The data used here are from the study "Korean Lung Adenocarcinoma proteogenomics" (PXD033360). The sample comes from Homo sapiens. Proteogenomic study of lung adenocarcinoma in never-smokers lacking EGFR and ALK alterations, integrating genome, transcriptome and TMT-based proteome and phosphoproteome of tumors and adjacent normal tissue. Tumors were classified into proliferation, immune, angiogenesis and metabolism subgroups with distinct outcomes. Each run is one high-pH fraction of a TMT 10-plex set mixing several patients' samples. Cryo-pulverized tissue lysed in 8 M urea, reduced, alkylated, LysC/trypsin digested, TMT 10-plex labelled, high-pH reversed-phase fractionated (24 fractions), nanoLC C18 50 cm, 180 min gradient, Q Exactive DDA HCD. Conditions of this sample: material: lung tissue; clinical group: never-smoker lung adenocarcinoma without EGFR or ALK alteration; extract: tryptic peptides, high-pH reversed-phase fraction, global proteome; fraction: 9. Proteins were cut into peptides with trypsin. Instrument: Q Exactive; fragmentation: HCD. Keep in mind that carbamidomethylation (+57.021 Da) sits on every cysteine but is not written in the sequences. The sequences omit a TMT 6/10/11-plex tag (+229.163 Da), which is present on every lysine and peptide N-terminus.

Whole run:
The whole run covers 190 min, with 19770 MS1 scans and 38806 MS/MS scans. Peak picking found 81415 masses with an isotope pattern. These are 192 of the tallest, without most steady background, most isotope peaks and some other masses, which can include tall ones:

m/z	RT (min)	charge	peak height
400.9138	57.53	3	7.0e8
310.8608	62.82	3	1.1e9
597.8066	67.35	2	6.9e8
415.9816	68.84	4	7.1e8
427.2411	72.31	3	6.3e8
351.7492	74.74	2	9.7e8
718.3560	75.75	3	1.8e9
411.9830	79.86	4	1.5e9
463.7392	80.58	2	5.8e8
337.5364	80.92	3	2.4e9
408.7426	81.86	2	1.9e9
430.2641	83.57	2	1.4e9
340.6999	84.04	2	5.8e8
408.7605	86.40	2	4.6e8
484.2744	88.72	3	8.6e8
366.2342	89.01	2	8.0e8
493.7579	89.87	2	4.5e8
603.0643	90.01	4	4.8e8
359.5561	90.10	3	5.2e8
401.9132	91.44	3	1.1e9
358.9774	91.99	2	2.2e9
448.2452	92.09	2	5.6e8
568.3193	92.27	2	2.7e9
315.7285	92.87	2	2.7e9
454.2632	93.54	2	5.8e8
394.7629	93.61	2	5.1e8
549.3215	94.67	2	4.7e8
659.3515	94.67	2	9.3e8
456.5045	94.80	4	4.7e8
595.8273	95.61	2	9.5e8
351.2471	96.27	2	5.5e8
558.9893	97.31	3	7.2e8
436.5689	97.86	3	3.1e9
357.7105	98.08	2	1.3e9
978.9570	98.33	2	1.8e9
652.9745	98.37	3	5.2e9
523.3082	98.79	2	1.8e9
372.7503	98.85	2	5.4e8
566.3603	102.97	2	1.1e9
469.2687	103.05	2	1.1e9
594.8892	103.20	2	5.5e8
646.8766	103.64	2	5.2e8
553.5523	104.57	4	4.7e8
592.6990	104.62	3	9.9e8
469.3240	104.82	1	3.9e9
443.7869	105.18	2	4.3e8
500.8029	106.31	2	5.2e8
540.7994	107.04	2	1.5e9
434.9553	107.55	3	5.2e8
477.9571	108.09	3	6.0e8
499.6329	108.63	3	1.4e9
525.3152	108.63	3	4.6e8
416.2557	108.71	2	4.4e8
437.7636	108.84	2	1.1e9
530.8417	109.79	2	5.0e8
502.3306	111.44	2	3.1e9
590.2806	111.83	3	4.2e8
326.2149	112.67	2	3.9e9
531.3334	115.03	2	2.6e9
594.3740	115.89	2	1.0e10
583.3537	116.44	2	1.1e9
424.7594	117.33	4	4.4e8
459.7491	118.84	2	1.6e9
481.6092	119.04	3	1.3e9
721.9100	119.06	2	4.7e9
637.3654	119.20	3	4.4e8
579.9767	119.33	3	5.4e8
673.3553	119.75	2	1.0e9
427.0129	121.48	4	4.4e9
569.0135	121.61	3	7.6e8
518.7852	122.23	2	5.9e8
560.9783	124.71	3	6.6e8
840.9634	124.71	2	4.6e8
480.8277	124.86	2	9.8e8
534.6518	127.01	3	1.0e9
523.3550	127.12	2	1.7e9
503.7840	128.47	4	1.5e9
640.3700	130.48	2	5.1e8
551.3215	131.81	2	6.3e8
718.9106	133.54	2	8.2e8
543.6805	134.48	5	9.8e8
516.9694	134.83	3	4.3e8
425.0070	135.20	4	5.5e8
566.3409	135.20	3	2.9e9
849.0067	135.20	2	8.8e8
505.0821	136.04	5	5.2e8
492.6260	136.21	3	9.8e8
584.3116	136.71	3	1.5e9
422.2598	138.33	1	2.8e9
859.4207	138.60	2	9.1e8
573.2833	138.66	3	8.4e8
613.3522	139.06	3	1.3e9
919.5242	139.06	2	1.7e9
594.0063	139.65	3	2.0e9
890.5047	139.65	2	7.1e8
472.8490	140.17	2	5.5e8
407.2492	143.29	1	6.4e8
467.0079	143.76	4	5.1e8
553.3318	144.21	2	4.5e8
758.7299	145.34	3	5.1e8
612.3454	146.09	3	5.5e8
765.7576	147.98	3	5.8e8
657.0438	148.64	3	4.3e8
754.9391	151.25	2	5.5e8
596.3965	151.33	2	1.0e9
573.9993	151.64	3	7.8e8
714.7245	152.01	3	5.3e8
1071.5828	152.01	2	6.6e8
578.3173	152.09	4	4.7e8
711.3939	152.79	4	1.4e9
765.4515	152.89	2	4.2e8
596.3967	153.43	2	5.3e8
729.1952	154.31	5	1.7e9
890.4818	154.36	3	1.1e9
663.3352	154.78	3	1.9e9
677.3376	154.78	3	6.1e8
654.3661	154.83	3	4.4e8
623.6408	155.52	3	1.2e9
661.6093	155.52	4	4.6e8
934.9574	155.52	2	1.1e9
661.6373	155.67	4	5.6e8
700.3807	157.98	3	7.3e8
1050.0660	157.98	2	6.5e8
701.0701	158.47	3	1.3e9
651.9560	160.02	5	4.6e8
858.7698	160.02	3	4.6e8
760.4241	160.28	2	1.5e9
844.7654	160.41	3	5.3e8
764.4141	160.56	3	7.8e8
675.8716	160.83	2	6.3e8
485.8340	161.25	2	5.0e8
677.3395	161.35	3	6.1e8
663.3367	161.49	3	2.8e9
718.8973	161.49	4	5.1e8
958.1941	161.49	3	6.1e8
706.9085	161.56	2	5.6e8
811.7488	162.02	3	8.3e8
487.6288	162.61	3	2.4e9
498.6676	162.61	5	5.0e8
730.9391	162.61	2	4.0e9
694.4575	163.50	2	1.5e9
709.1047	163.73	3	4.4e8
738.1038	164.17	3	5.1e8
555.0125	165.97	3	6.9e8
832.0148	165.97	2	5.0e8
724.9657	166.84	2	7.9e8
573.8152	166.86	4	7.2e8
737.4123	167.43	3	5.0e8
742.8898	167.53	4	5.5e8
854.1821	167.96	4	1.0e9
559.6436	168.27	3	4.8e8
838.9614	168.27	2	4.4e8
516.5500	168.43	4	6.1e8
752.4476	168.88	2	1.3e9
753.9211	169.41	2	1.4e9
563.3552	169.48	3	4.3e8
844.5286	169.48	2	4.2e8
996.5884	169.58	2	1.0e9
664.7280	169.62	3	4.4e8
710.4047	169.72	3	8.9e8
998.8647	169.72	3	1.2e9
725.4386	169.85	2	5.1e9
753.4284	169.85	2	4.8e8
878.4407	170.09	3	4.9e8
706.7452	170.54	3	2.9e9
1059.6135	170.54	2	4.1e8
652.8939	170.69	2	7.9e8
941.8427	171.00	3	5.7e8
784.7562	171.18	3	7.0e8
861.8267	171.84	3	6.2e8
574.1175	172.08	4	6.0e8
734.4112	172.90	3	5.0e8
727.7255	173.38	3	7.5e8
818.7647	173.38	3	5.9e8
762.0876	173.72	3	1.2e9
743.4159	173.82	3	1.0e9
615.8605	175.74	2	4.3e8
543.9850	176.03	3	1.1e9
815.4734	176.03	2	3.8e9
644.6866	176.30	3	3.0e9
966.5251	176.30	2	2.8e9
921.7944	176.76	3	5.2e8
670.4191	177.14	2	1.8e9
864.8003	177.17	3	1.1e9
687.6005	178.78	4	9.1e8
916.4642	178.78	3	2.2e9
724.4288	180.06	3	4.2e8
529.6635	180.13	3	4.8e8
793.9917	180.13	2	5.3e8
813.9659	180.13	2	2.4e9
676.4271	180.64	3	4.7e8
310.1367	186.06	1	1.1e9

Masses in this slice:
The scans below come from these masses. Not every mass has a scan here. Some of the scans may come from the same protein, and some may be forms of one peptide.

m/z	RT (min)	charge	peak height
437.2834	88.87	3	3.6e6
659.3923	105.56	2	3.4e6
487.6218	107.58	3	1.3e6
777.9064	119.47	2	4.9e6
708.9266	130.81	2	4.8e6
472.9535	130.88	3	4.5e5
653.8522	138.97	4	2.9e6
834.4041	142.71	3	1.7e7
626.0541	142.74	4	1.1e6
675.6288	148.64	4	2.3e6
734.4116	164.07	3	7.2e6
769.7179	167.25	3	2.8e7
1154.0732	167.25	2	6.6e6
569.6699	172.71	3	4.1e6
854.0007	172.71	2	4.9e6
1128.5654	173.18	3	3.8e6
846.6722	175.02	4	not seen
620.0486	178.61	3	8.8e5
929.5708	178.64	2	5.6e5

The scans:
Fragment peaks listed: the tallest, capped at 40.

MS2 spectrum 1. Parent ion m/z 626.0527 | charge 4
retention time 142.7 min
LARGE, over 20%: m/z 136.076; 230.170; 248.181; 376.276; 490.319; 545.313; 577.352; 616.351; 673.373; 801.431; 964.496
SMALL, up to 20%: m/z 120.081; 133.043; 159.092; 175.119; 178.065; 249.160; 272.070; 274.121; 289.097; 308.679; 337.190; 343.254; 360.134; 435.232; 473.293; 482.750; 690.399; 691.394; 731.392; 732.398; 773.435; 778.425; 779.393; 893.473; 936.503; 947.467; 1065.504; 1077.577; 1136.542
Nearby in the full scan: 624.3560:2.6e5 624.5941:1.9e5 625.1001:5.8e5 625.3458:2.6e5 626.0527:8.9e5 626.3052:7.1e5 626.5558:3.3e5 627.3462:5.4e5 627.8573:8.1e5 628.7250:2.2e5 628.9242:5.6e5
Matched peaks:
376.276: y1 +K
490.319: y2 +N
577.352: y3 +S
691.394: y4 +N
778.425: y5 +S
1065.504: y8 +GDD
1136.542: y9 +A
343.254: b1 +L
545.313: b3 +SD
616.351: b4 +A
673.373: b5 +G
801.431: b6 +Q
964.496: b7 +Y
1077.577: b8 +L
473.293: y2-NH3
947.467: b7-NH3
773.435: a6
936.503: a7
274.121: internal LC
289.097: internal CQ
360.134: internal CQA
133.043: imm. C(cam)
136.076: imm. Y
230.170: whole tag
Proposed peptide: LSDAGQYLCQAGDDSNSNK
How sure: 99%
From: Polymeric immunoglobulin receptor (PIGR, P01833)

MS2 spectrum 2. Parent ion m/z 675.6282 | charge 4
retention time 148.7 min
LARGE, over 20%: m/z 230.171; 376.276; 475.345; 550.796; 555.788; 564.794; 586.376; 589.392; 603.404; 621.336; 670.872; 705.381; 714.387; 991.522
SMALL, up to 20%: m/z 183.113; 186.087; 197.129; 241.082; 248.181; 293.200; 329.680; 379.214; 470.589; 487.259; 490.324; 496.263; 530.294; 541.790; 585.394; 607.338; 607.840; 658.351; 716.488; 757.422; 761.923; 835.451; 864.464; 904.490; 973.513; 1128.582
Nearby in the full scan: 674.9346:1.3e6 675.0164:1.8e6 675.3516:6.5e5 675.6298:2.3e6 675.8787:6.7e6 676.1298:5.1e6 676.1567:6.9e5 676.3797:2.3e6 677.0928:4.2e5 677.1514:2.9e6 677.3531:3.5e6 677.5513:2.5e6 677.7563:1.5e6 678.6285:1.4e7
Matched peaks:
376.276: y1 +K
475.345: y2 +V
603.404: y3 +Q
716.488: y4 +I
530.294: b2 +YH
658.351: b3 +Q
329.680: b3++
757.422: b4 +V
379.214: b4++
904.490: b5 +F
991.522: b6 +S
496.263: b6++
1128.582: b7 +H
564.794: b7++
621.336: b8++ +I
670.872: b9++ +V
714.387: b10++ +S
835.451: b12++ +LE
585.394: y3-H2O
586.376: y3-NH3
973.513: b6-H2O
487.259: b6-H2O++
555.788: b7-H2O++
705.381: b10-H2O++
761.923: b11-H2O++
186.087: internal GQ
230.171: whole tag
Proposed peptide: YHQVFSHIVSLEGQEIQVK
How sure: 99%
From: Zinc finger CCHC domain-containing protein 8 (ZCCHC8, Q6NZY4)

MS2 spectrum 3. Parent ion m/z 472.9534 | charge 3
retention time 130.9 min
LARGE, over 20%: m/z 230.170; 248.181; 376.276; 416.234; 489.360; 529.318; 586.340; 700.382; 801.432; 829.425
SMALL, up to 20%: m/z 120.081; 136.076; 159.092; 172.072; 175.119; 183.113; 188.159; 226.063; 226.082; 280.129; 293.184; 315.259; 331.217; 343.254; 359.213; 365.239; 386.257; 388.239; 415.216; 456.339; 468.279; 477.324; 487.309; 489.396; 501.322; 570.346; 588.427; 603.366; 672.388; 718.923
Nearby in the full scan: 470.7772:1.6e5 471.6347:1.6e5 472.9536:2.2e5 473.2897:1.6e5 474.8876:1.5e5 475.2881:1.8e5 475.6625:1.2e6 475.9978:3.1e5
Matched peaks:
376.276: y1 +K
489.360: y2 +L
588.427: y3 +V
359.213: b1 +E
416.234: b2 +G
529.318: b3 +L
586.340: b4 +G
700.382: b5 +N
829.425: b6 +E
331.217: a1
388.239: a2
672.388: a5
801.432: a6
172.072: internal GN
230.170: whole tag
Proposed peptide: EGLGNEVLK
How sure: 99%
From: NBAS subunit of NRZ tethering complex (NBAS, A2RRP1)

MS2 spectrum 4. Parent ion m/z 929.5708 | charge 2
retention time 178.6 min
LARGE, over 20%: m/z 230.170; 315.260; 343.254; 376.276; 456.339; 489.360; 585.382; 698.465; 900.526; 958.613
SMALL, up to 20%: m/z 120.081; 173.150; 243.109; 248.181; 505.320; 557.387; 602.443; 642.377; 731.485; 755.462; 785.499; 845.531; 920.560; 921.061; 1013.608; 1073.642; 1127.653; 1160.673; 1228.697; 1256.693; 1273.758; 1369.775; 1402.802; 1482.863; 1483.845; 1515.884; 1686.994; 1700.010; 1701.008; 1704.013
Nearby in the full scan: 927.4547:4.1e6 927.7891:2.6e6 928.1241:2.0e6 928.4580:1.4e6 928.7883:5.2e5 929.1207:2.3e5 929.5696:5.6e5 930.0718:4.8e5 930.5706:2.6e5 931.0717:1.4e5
Matched peaks:
376.276: y1 +K
489.360: y2 +L
602.443: y3 +L
731.485: y4 +E
845.531: y5 +N
958.613: y6 +L
1073.642: y7 +D
1160.673: y8 +S
1273.758: y9 +I
1402.802: y10 +E
1515.884: y11 +L
343.254: b1 +L
456.339: b2 +L
585.382: b3 +E
698.465: b4 +I
785.499: b5 +S
900.526: b6 +D
1013.608: b7 +L
1127.653: b8 +N
1256.693: b9 +E
1369.775: b10 +L
1482.863: b11 +L
315.260: a1
557.387: a3
1228.697: a9
920.560: precursor-H2O++
921.061: precursor-NH3++
230.170: whole tag
Proposed peptide: LLEISDLNELLK
How sure: 99%
From: Large ribosomal subunit protein bL12m (MRPL12, P52815)

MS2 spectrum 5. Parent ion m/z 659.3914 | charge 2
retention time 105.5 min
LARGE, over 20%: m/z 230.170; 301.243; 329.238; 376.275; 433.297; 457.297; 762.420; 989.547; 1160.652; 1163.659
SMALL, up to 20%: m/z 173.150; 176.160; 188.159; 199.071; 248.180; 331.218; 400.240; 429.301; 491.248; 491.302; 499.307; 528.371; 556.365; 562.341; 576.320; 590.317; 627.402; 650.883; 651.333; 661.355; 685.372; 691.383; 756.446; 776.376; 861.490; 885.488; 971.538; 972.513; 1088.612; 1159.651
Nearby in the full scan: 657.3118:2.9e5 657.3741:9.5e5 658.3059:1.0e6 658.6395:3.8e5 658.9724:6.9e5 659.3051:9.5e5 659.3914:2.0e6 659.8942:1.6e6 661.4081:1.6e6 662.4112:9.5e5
Matched peaks:
376.275: y1 +K
433.297: y2 +G
562.341: y3 +E
691.383: y4 +E
762.420: y5 +A
861.490: y6 +V
989.547: y7 +Q
329.238: b1 +V
457.297: b2 +Q
556.365: b3 +V
627.402: b4 +A
756.446: b5 +E
885.488: b6 +E
971.538: y7-H2O
972.513: y7-NH3
301.243: a1
429.301: a2
528.371: a3
650.883: precursor-NH3++
230.170: whole tag
Proposed peptide: VQVAEEGK
How sure: 99%
From: Hexokinase HKDC1 (HKDC1, Q2TB90)

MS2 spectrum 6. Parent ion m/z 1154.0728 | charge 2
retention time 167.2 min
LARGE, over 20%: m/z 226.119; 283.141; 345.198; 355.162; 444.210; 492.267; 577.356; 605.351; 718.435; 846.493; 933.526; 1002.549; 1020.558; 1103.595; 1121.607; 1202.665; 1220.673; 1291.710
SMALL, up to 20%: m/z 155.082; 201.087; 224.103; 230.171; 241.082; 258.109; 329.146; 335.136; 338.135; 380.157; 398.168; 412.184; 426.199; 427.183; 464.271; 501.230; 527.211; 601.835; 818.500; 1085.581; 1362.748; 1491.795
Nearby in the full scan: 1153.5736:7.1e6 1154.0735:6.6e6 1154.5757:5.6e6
Matched peaks:
444.210: y4
501.230: y5 +G
345.198: b1 +D
492.267: b2 +F
605.351: b3 +L
718.435: b4 +L
846.493: b5 +Q
933.526: b6 +S
1020.558: b7 +S
1121.607: b8 +T
1220.673: b9 +V
1291.710: b10 +A
1362.748: b11 +A
1491.795: b12 +E
201.087: y2-H2O
329.146: y3-H2O
426.199: y4-H2O
427.183: y4-NH3
1002.549: b7-H2O
1103.595: b8-H2O
1202.665: b9-H2O
464.271: a2
577.356: a3
818.500: a5
155.082: internal GP
226.119: internal PQ
258.109: internal QE
283.141: internal GPQ
355.162: internal PQE
398.168: internal QDGP
412.184: internal GPQE
230.171: whole tag
Proposed peptide: DFLLQSSTVAAEAQDGPQEA selected as M+1
How sure: 99%
From: Polymeric immunoglobulin receptor (PIGR, P01833)

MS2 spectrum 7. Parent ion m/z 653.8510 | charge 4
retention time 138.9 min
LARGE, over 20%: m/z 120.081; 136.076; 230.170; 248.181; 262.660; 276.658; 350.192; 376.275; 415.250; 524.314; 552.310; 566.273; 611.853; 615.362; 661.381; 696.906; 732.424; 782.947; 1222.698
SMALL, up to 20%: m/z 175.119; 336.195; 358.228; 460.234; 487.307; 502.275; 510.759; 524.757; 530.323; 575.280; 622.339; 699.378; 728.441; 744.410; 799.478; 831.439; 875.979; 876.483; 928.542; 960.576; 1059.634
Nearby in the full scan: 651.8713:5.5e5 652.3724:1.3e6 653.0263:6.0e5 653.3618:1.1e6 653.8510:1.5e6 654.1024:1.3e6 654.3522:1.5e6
Matched peaks:
376.275: y1 +K
960.576: y6
1059.634: y7 +V
530.323: y7++
1222.698: y8 +Y
611.853: y8++
661.381: y9++ +V
696.906: y10++ +A
732.424: y11++ +A
782.947: y12++ +T
875.979: y14++ +GE
358.228: b1 +Q
415.250: b2 +G
552.310: b3 +H
276.658: b3++
699.378: b4 +F
350.192: b4++
460.234: b6++ +YG
524.757: b7++ +E
575.280: b8++ +T
566.273: b8-H2O++
524.314: a3
120.081: imm. F
136.076: imm. Y
230.170: whole tag
876.483: y14++ 13C
Proposed peptide: QGHFYGETAAVYVAVEERK
How sure: 99%
From: Polymeric immunoglobulin receptor (PIGR, P01833)

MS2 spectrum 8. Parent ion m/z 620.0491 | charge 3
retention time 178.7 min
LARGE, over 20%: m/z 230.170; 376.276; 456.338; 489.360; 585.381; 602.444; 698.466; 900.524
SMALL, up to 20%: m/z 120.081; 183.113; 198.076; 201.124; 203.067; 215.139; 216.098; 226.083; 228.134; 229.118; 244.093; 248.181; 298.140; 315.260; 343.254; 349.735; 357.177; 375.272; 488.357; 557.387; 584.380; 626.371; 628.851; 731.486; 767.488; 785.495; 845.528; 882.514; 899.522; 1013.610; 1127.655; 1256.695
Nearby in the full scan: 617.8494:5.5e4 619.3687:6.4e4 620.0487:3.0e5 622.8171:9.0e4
The same neutral mass as scan 4, in a different charge state and at about the same time. The peaks in common include scan 4's b7, b8, b9, y1, y2, y3, y4 and y5.
Matched peaks:
376.276: y1 +K
489.360: y2 +L
602.444: y3 +L
731.486: y4 +E
845.528: y5 +N
343.254: b1 +L
456.338: b2 +L
585.381: b3 +E
698.466: b4 +I
785.495: b5 +S
900.524: b6 +D
1013.610: b7 +L
1127.655: b8 +N
1256.695: b9 +E
767.488: b5-H2O
882.514: b6-H2O
315.260: a1
557.387: a3
183.113: internal IS-H2O
201.124: internal IS
203.067: internal SD
216.098: internal NE-CO
226.083: internal NE-H2O
228.134: internal LN
229.118: internal DL
244.093: internal NE
357.177: internal LNE
230.170: whole tag
Proposed peptide: LLEISDLNELLK
How sure: 99%
From: Large ribosomal subunit protein bL12m (MRPL12, P52815)

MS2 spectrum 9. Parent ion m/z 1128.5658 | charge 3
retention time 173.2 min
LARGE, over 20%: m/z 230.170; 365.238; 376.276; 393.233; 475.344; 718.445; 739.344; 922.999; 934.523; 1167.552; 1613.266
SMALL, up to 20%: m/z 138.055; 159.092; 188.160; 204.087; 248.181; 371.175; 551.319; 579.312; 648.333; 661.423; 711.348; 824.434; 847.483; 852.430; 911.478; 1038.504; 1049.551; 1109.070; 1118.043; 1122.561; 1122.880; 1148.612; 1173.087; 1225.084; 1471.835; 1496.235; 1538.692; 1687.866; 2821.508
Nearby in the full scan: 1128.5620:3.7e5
Matched peaks:
376.276: y1 +K
475.344: y2 +V
661.423: y3 +W
718.445: y4 +G
847.483: y5 +E
934.523: y6 +S
1049.551: y7 +D
1148.612: y8 +V
1471.835: y11 +PLL
922.999: y14++ +GRC
1173.087: y19++
393.233: b1 +Y
579.312: b2 +W
739.344: b3 +C
852.430: b4 +L
1038.504: b5 +W
1167.552: b6 +E
1538.692: b10
1118.043: b16++
1225.084: b18++ +VD
365.238: a1
551.319: a2
711.348: a3
824.434: a4
1122.561: precursor-NH3+++
371.175: internal CPL
159.092: imm. W
230.170: whole tag
Proposed peptide: YWCLWEGAQN[Deamidated]GRCPLLVDSEGWVK selected as M+1
How sure: 90%
From: Polymeric immunoglobulin receptor (PIGR, P01833)

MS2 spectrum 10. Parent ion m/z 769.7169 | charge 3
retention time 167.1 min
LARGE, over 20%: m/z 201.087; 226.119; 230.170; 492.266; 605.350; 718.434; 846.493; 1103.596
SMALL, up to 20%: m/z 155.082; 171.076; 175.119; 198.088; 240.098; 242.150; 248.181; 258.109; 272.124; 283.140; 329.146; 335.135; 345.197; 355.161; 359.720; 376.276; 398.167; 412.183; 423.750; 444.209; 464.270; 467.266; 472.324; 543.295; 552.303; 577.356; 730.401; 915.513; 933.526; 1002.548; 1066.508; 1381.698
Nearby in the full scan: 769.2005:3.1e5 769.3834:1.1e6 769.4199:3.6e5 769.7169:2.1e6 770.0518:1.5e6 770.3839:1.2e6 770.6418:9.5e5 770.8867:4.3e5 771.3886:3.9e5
Matched peaks:
444.209: y4
345.197: b1 +D
492.266: b2 +F
605.350: b3 +L
718.434: b4 +L
846.493: b5 +Q
933.526: b6 +S
201.087: y2-H2O
329.146: y3-H2O
915.513: b6-H2O
1002.548: b7-H2O
1103.596: b8-H2O
464.270: a2
577.356: a3
155.082: internal GP
226.119: internal PQ
240.098: internal QE-H2O
242.150: internal LQ
258.109: internal QE
272.124: internal AAE
283.140: internal GPQ
355.161: internal PQE
398.167: internal QDGP
412.183: internal GPQE
230.170: whole tag
Proposed peptide: DFLLQSSTVAAEAQDGPQEA selected as M+1
How sure: 90%
From: Polymeric immunoglobulin receptor (PIGR, P01833)

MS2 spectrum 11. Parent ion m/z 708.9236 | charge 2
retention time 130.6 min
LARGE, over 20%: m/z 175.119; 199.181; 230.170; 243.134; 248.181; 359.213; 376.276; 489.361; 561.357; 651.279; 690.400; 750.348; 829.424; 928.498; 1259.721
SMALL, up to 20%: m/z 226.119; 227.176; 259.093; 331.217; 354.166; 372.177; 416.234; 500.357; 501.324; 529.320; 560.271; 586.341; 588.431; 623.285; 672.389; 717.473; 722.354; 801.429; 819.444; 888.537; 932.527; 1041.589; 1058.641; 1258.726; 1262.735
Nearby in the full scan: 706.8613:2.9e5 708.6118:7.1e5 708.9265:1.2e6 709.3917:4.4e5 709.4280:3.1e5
Same neutral mass as scan 3, at another charge and at about the same time. Recurring here: that scan's b1, b2, b3, b4, b6, y1, y2 and y3.
Matched peaks:
376.276: y1 +K
489.361: y2 +L
588.431: y3 +V
717.473: y4 +E
888.537: y6 +GN
1058.641: y8 +GL
359.213: b1 +E
416.234: b2 +G
529.320: b3 +L
586.341: b4 +G
829.424: b6 +NE
928.498: b7 +V
1041.589: b8 +L
331.217: a1
501.324: a3
801.429: a6
230.170: whole tag
Proposed peptide: EGLGNEVLK
How sure: 99%
From: NBAS subunit of NRZ tethering complex (NBAS, A2RRP1)

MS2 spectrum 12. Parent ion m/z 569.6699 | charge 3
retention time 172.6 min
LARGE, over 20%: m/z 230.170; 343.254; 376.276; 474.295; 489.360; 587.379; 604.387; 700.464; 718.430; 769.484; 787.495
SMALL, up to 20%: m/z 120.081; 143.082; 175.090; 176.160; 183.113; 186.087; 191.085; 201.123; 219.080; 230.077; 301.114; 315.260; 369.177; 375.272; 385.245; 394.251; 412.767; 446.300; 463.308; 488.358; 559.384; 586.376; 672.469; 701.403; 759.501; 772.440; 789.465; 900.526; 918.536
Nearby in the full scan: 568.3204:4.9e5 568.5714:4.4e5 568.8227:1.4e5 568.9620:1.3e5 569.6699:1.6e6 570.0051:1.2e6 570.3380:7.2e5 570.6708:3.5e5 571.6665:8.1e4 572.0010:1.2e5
Matched peaks:
376.276: y1 +K
489.360: y2 +L
604.387: y3 +D
718.430: y4 +N
789.465: y5 +A
343.254: b1 +L
474.295: b2 +M
587.379: b3 +L
700.464: b4 +I
787.495: b5 +S
918.536: b6 +M
586.376: y3-H2O
701.403: y4-NH3
772.440: y5-NH3
769.484: b5-H2O
900.526: b6-H2O
315.260: a1
446.300: a2
559.384: a3
672.469: a4
759.501: a5
183.113: internal IS-H2O
186.087: internal AN
191.085: internal SM-CO
201.123: internal IS
219.080: internal SM
230.077: internal ND
301.114: internal AND
230.170: whole tag
Proposed peptide: LMLISMANDLK
How sure: 99%
From: Dehydrogenase/reductase SDR family member 7 (DHRS7, Q9Y394)

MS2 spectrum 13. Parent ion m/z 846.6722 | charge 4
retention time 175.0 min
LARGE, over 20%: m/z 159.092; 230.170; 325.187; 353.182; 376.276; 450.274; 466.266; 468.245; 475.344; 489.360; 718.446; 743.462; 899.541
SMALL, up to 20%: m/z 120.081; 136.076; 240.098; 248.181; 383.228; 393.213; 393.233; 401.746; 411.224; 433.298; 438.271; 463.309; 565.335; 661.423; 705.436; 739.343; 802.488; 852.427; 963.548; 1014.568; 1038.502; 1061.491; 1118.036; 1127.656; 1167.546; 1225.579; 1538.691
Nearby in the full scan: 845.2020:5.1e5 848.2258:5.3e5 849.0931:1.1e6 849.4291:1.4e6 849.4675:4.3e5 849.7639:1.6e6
Matched peaks:
376.276: y1 +K
475.344: y2 +V
661.423: y3 +W
718.446: y4 +G
393.233: b1 +Y
739.343: b3 +WC
852.427: b4 +L
1038.502: b5 +W
1167.546: b6 +E
1538.691: b10
1061.491: b15++
1118.036: b16++ +L
136.076: imm. Y
159.092: imm. W
230.170: whole tag
Proposed peptide: YWCLWEGAQN[Deamidated]GRCPLLVDSEGWVK selected as M+1
How sure: 85%
From: Polymeric immunoglobulin receptor (PIGR, P01833)

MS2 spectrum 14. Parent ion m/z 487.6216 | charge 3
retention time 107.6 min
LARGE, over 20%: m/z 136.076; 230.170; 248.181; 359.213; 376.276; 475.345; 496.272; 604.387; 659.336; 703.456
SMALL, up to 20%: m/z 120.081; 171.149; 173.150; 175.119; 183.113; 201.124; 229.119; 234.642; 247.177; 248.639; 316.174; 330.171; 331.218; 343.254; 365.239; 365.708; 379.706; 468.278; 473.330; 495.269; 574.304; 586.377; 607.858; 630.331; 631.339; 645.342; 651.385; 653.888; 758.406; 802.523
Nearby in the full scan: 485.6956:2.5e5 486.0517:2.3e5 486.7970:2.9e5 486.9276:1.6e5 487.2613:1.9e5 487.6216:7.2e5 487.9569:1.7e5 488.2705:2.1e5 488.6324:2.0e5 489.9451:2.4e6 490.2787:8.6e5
Matched peaks:
376.276: y1 +K
475.345: y2 +V
604.387: y3 +E
703.456: y4 +V
802.523: y5 +V
359.213: b1 +E
496.272: b2 +H
248.639: b2++
659.336: b3 +Y
330.171: b3++
758.406: b4 +V
379.706: b4++
586.377: y3-H2O
331.218: a1
468.278: a2
631.339: a3
201.124: internal VE-CO
229.119: internal VE
136.076: imm. Y
230.170: whole tag
Proposed peptide: EHYVVEVK
How sure: 99%
From: Inositol polyphosphate 4-phosphatase type II (INPP4B, O15327)

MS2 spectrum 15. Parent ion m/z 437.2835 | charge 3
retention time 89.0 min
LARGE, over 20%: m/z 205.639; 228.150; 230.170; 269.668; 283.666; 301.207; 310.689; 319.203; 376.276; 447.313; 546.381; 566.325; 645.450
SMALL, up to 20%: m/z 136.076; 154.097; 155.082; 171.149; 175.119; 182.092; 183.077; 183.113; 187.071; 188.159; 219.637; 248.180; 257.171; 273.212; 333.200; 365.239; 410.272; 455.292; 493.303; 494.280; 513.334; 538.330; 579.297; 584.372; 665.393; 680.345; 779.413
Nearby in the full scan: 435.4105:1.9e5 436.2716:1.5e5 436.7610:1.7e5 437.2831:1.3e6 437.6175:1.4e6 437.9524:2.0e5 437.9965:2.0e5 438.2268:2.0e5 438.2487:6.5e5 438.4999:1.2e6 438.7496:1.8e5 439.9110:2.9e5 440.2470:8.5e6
Matched peaks:
376.276: y1 +K
447.313: y2 +A
546.381: y3 +V
645.450: y4 +V
301.207: b1 +A
219.637: b2++ +H
566.325: b3 +Q
283.666: b3++
665.393: b4 +V
333.200: b4++
273.212: a1
410.272: a2
538.330: a3
230.170: whole tag
Proposed peptide: AHQVVVAK
How sure: 99%
From: WD repeat-containing protein 1 (WDR1, O75083)

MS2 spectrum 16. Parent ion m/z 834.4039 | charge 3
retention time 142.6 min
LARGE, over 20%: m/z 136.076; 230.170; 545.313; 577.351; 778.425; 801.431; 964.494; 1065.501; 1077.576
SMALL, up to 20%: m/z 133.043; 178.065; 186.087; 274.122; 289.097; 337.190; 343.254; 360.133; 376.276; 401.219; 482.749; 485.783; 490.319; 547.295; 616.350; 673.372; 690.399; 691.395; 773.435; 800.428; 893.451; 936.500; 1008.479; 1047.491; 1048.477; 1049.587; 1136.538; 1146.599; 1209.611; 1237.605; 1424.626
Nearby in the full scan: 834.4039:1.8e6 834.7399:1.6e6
The same neutral mass as scan 1, at another charge and at about the same time. The peaks in common include scan 1's b8, y1, y2, y3, y4, y5, y8 and y9.
Matched peaks:
376.276: y1 +K
490.319: y2 +N
577.351: y3 +S
691.395: y4 +N
778.425: y5 +S
893.451: y6 +D
1008.479: y7 +D
1065.501: y8 +G
1136.538: y9 +A
1424.626: y11 +CQ
343.254: b1 +L
545.313: b3 +SD
616.350: b4 +A
673.372: b5 +G
801.431: b6 +Q
964.494: b7 +Y
1077.576: b8 +L
1237.605: b9 +C
1047.491: y8-H2O
1048.477: y8-NH3
773.435: a6
936.500: a7
1049.587: a8
1209.611: a9
186.087: internal GQ
274.122: internal LC
289.097: internal CQ
360.133: internal CQA
133.043: imm. C(cam)
136.076: imm. Y
230.170: whole tag
Proposed peptide: LSDAGQYLCQAGDDSNSNK
How sure: 99%
From: Polymeric immunoglobulin receptor (PIGR, P01833)

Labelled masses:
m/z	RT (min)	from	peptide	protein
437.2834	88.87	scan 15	AHQVVVAK	WDR1
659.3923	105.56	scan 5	VQVAEEGK	HKDC1
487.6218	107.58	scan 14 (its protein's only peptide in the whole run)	EHYVVEVK	INPP4B (rests on one peptide)
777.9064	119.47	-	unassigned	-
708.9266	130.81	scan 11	EGLGNEVLK	NBAS
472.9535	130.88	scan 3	EGLGNEVLK	NBAS
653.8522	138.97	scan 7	QGHFYGETAAVYVAVEERK	PIGR
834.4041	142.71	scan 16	LSDAGQYLCQAGDDSNSNK	PIGR
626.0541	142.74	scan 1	LSDAGQYLCQAGDDSNSNK	PIGR
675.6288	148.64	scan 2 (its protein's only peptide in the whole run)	YHQVFSHIVSLEGQEIQVK	ZCCHC8 (rests on one peptide)
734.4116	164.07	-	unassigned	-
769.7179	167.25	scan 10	DFLLQSSTVAAEAQDGPQEA selected as M+1	PIGR
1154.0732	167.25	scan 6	DFLLQSSTVAAEAQDGPQEA selected as M+1	PIGR
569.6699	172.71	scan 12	LMLISMANDLK	DHRS7
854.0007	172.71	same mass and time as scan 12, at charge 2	LMLISMANDLK	DHRS7
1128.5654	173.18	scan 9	YWCLWEGAQN[Deamidated]GRCPLLVDSEGWVK selected as M+1	PIGR
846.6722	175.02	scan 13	YWCLWEGAQN[Deamidated]GRCPLLVDSEGWVK selected as M+1	PIGR
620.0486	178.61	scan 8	LLEISDLNELLK	MRPL12
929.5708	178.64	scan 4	LLEISDLNELLK	MRPL12

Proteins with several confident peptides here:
- Scans 1, 6, 7, 9, 10, 13 and 16: 4 peptides of Polymeric immunoglobulin receptor (PIGR, P01833). These scans cover residues 212-230, 383-406, 548-566 and 745-764 of its 764 residues.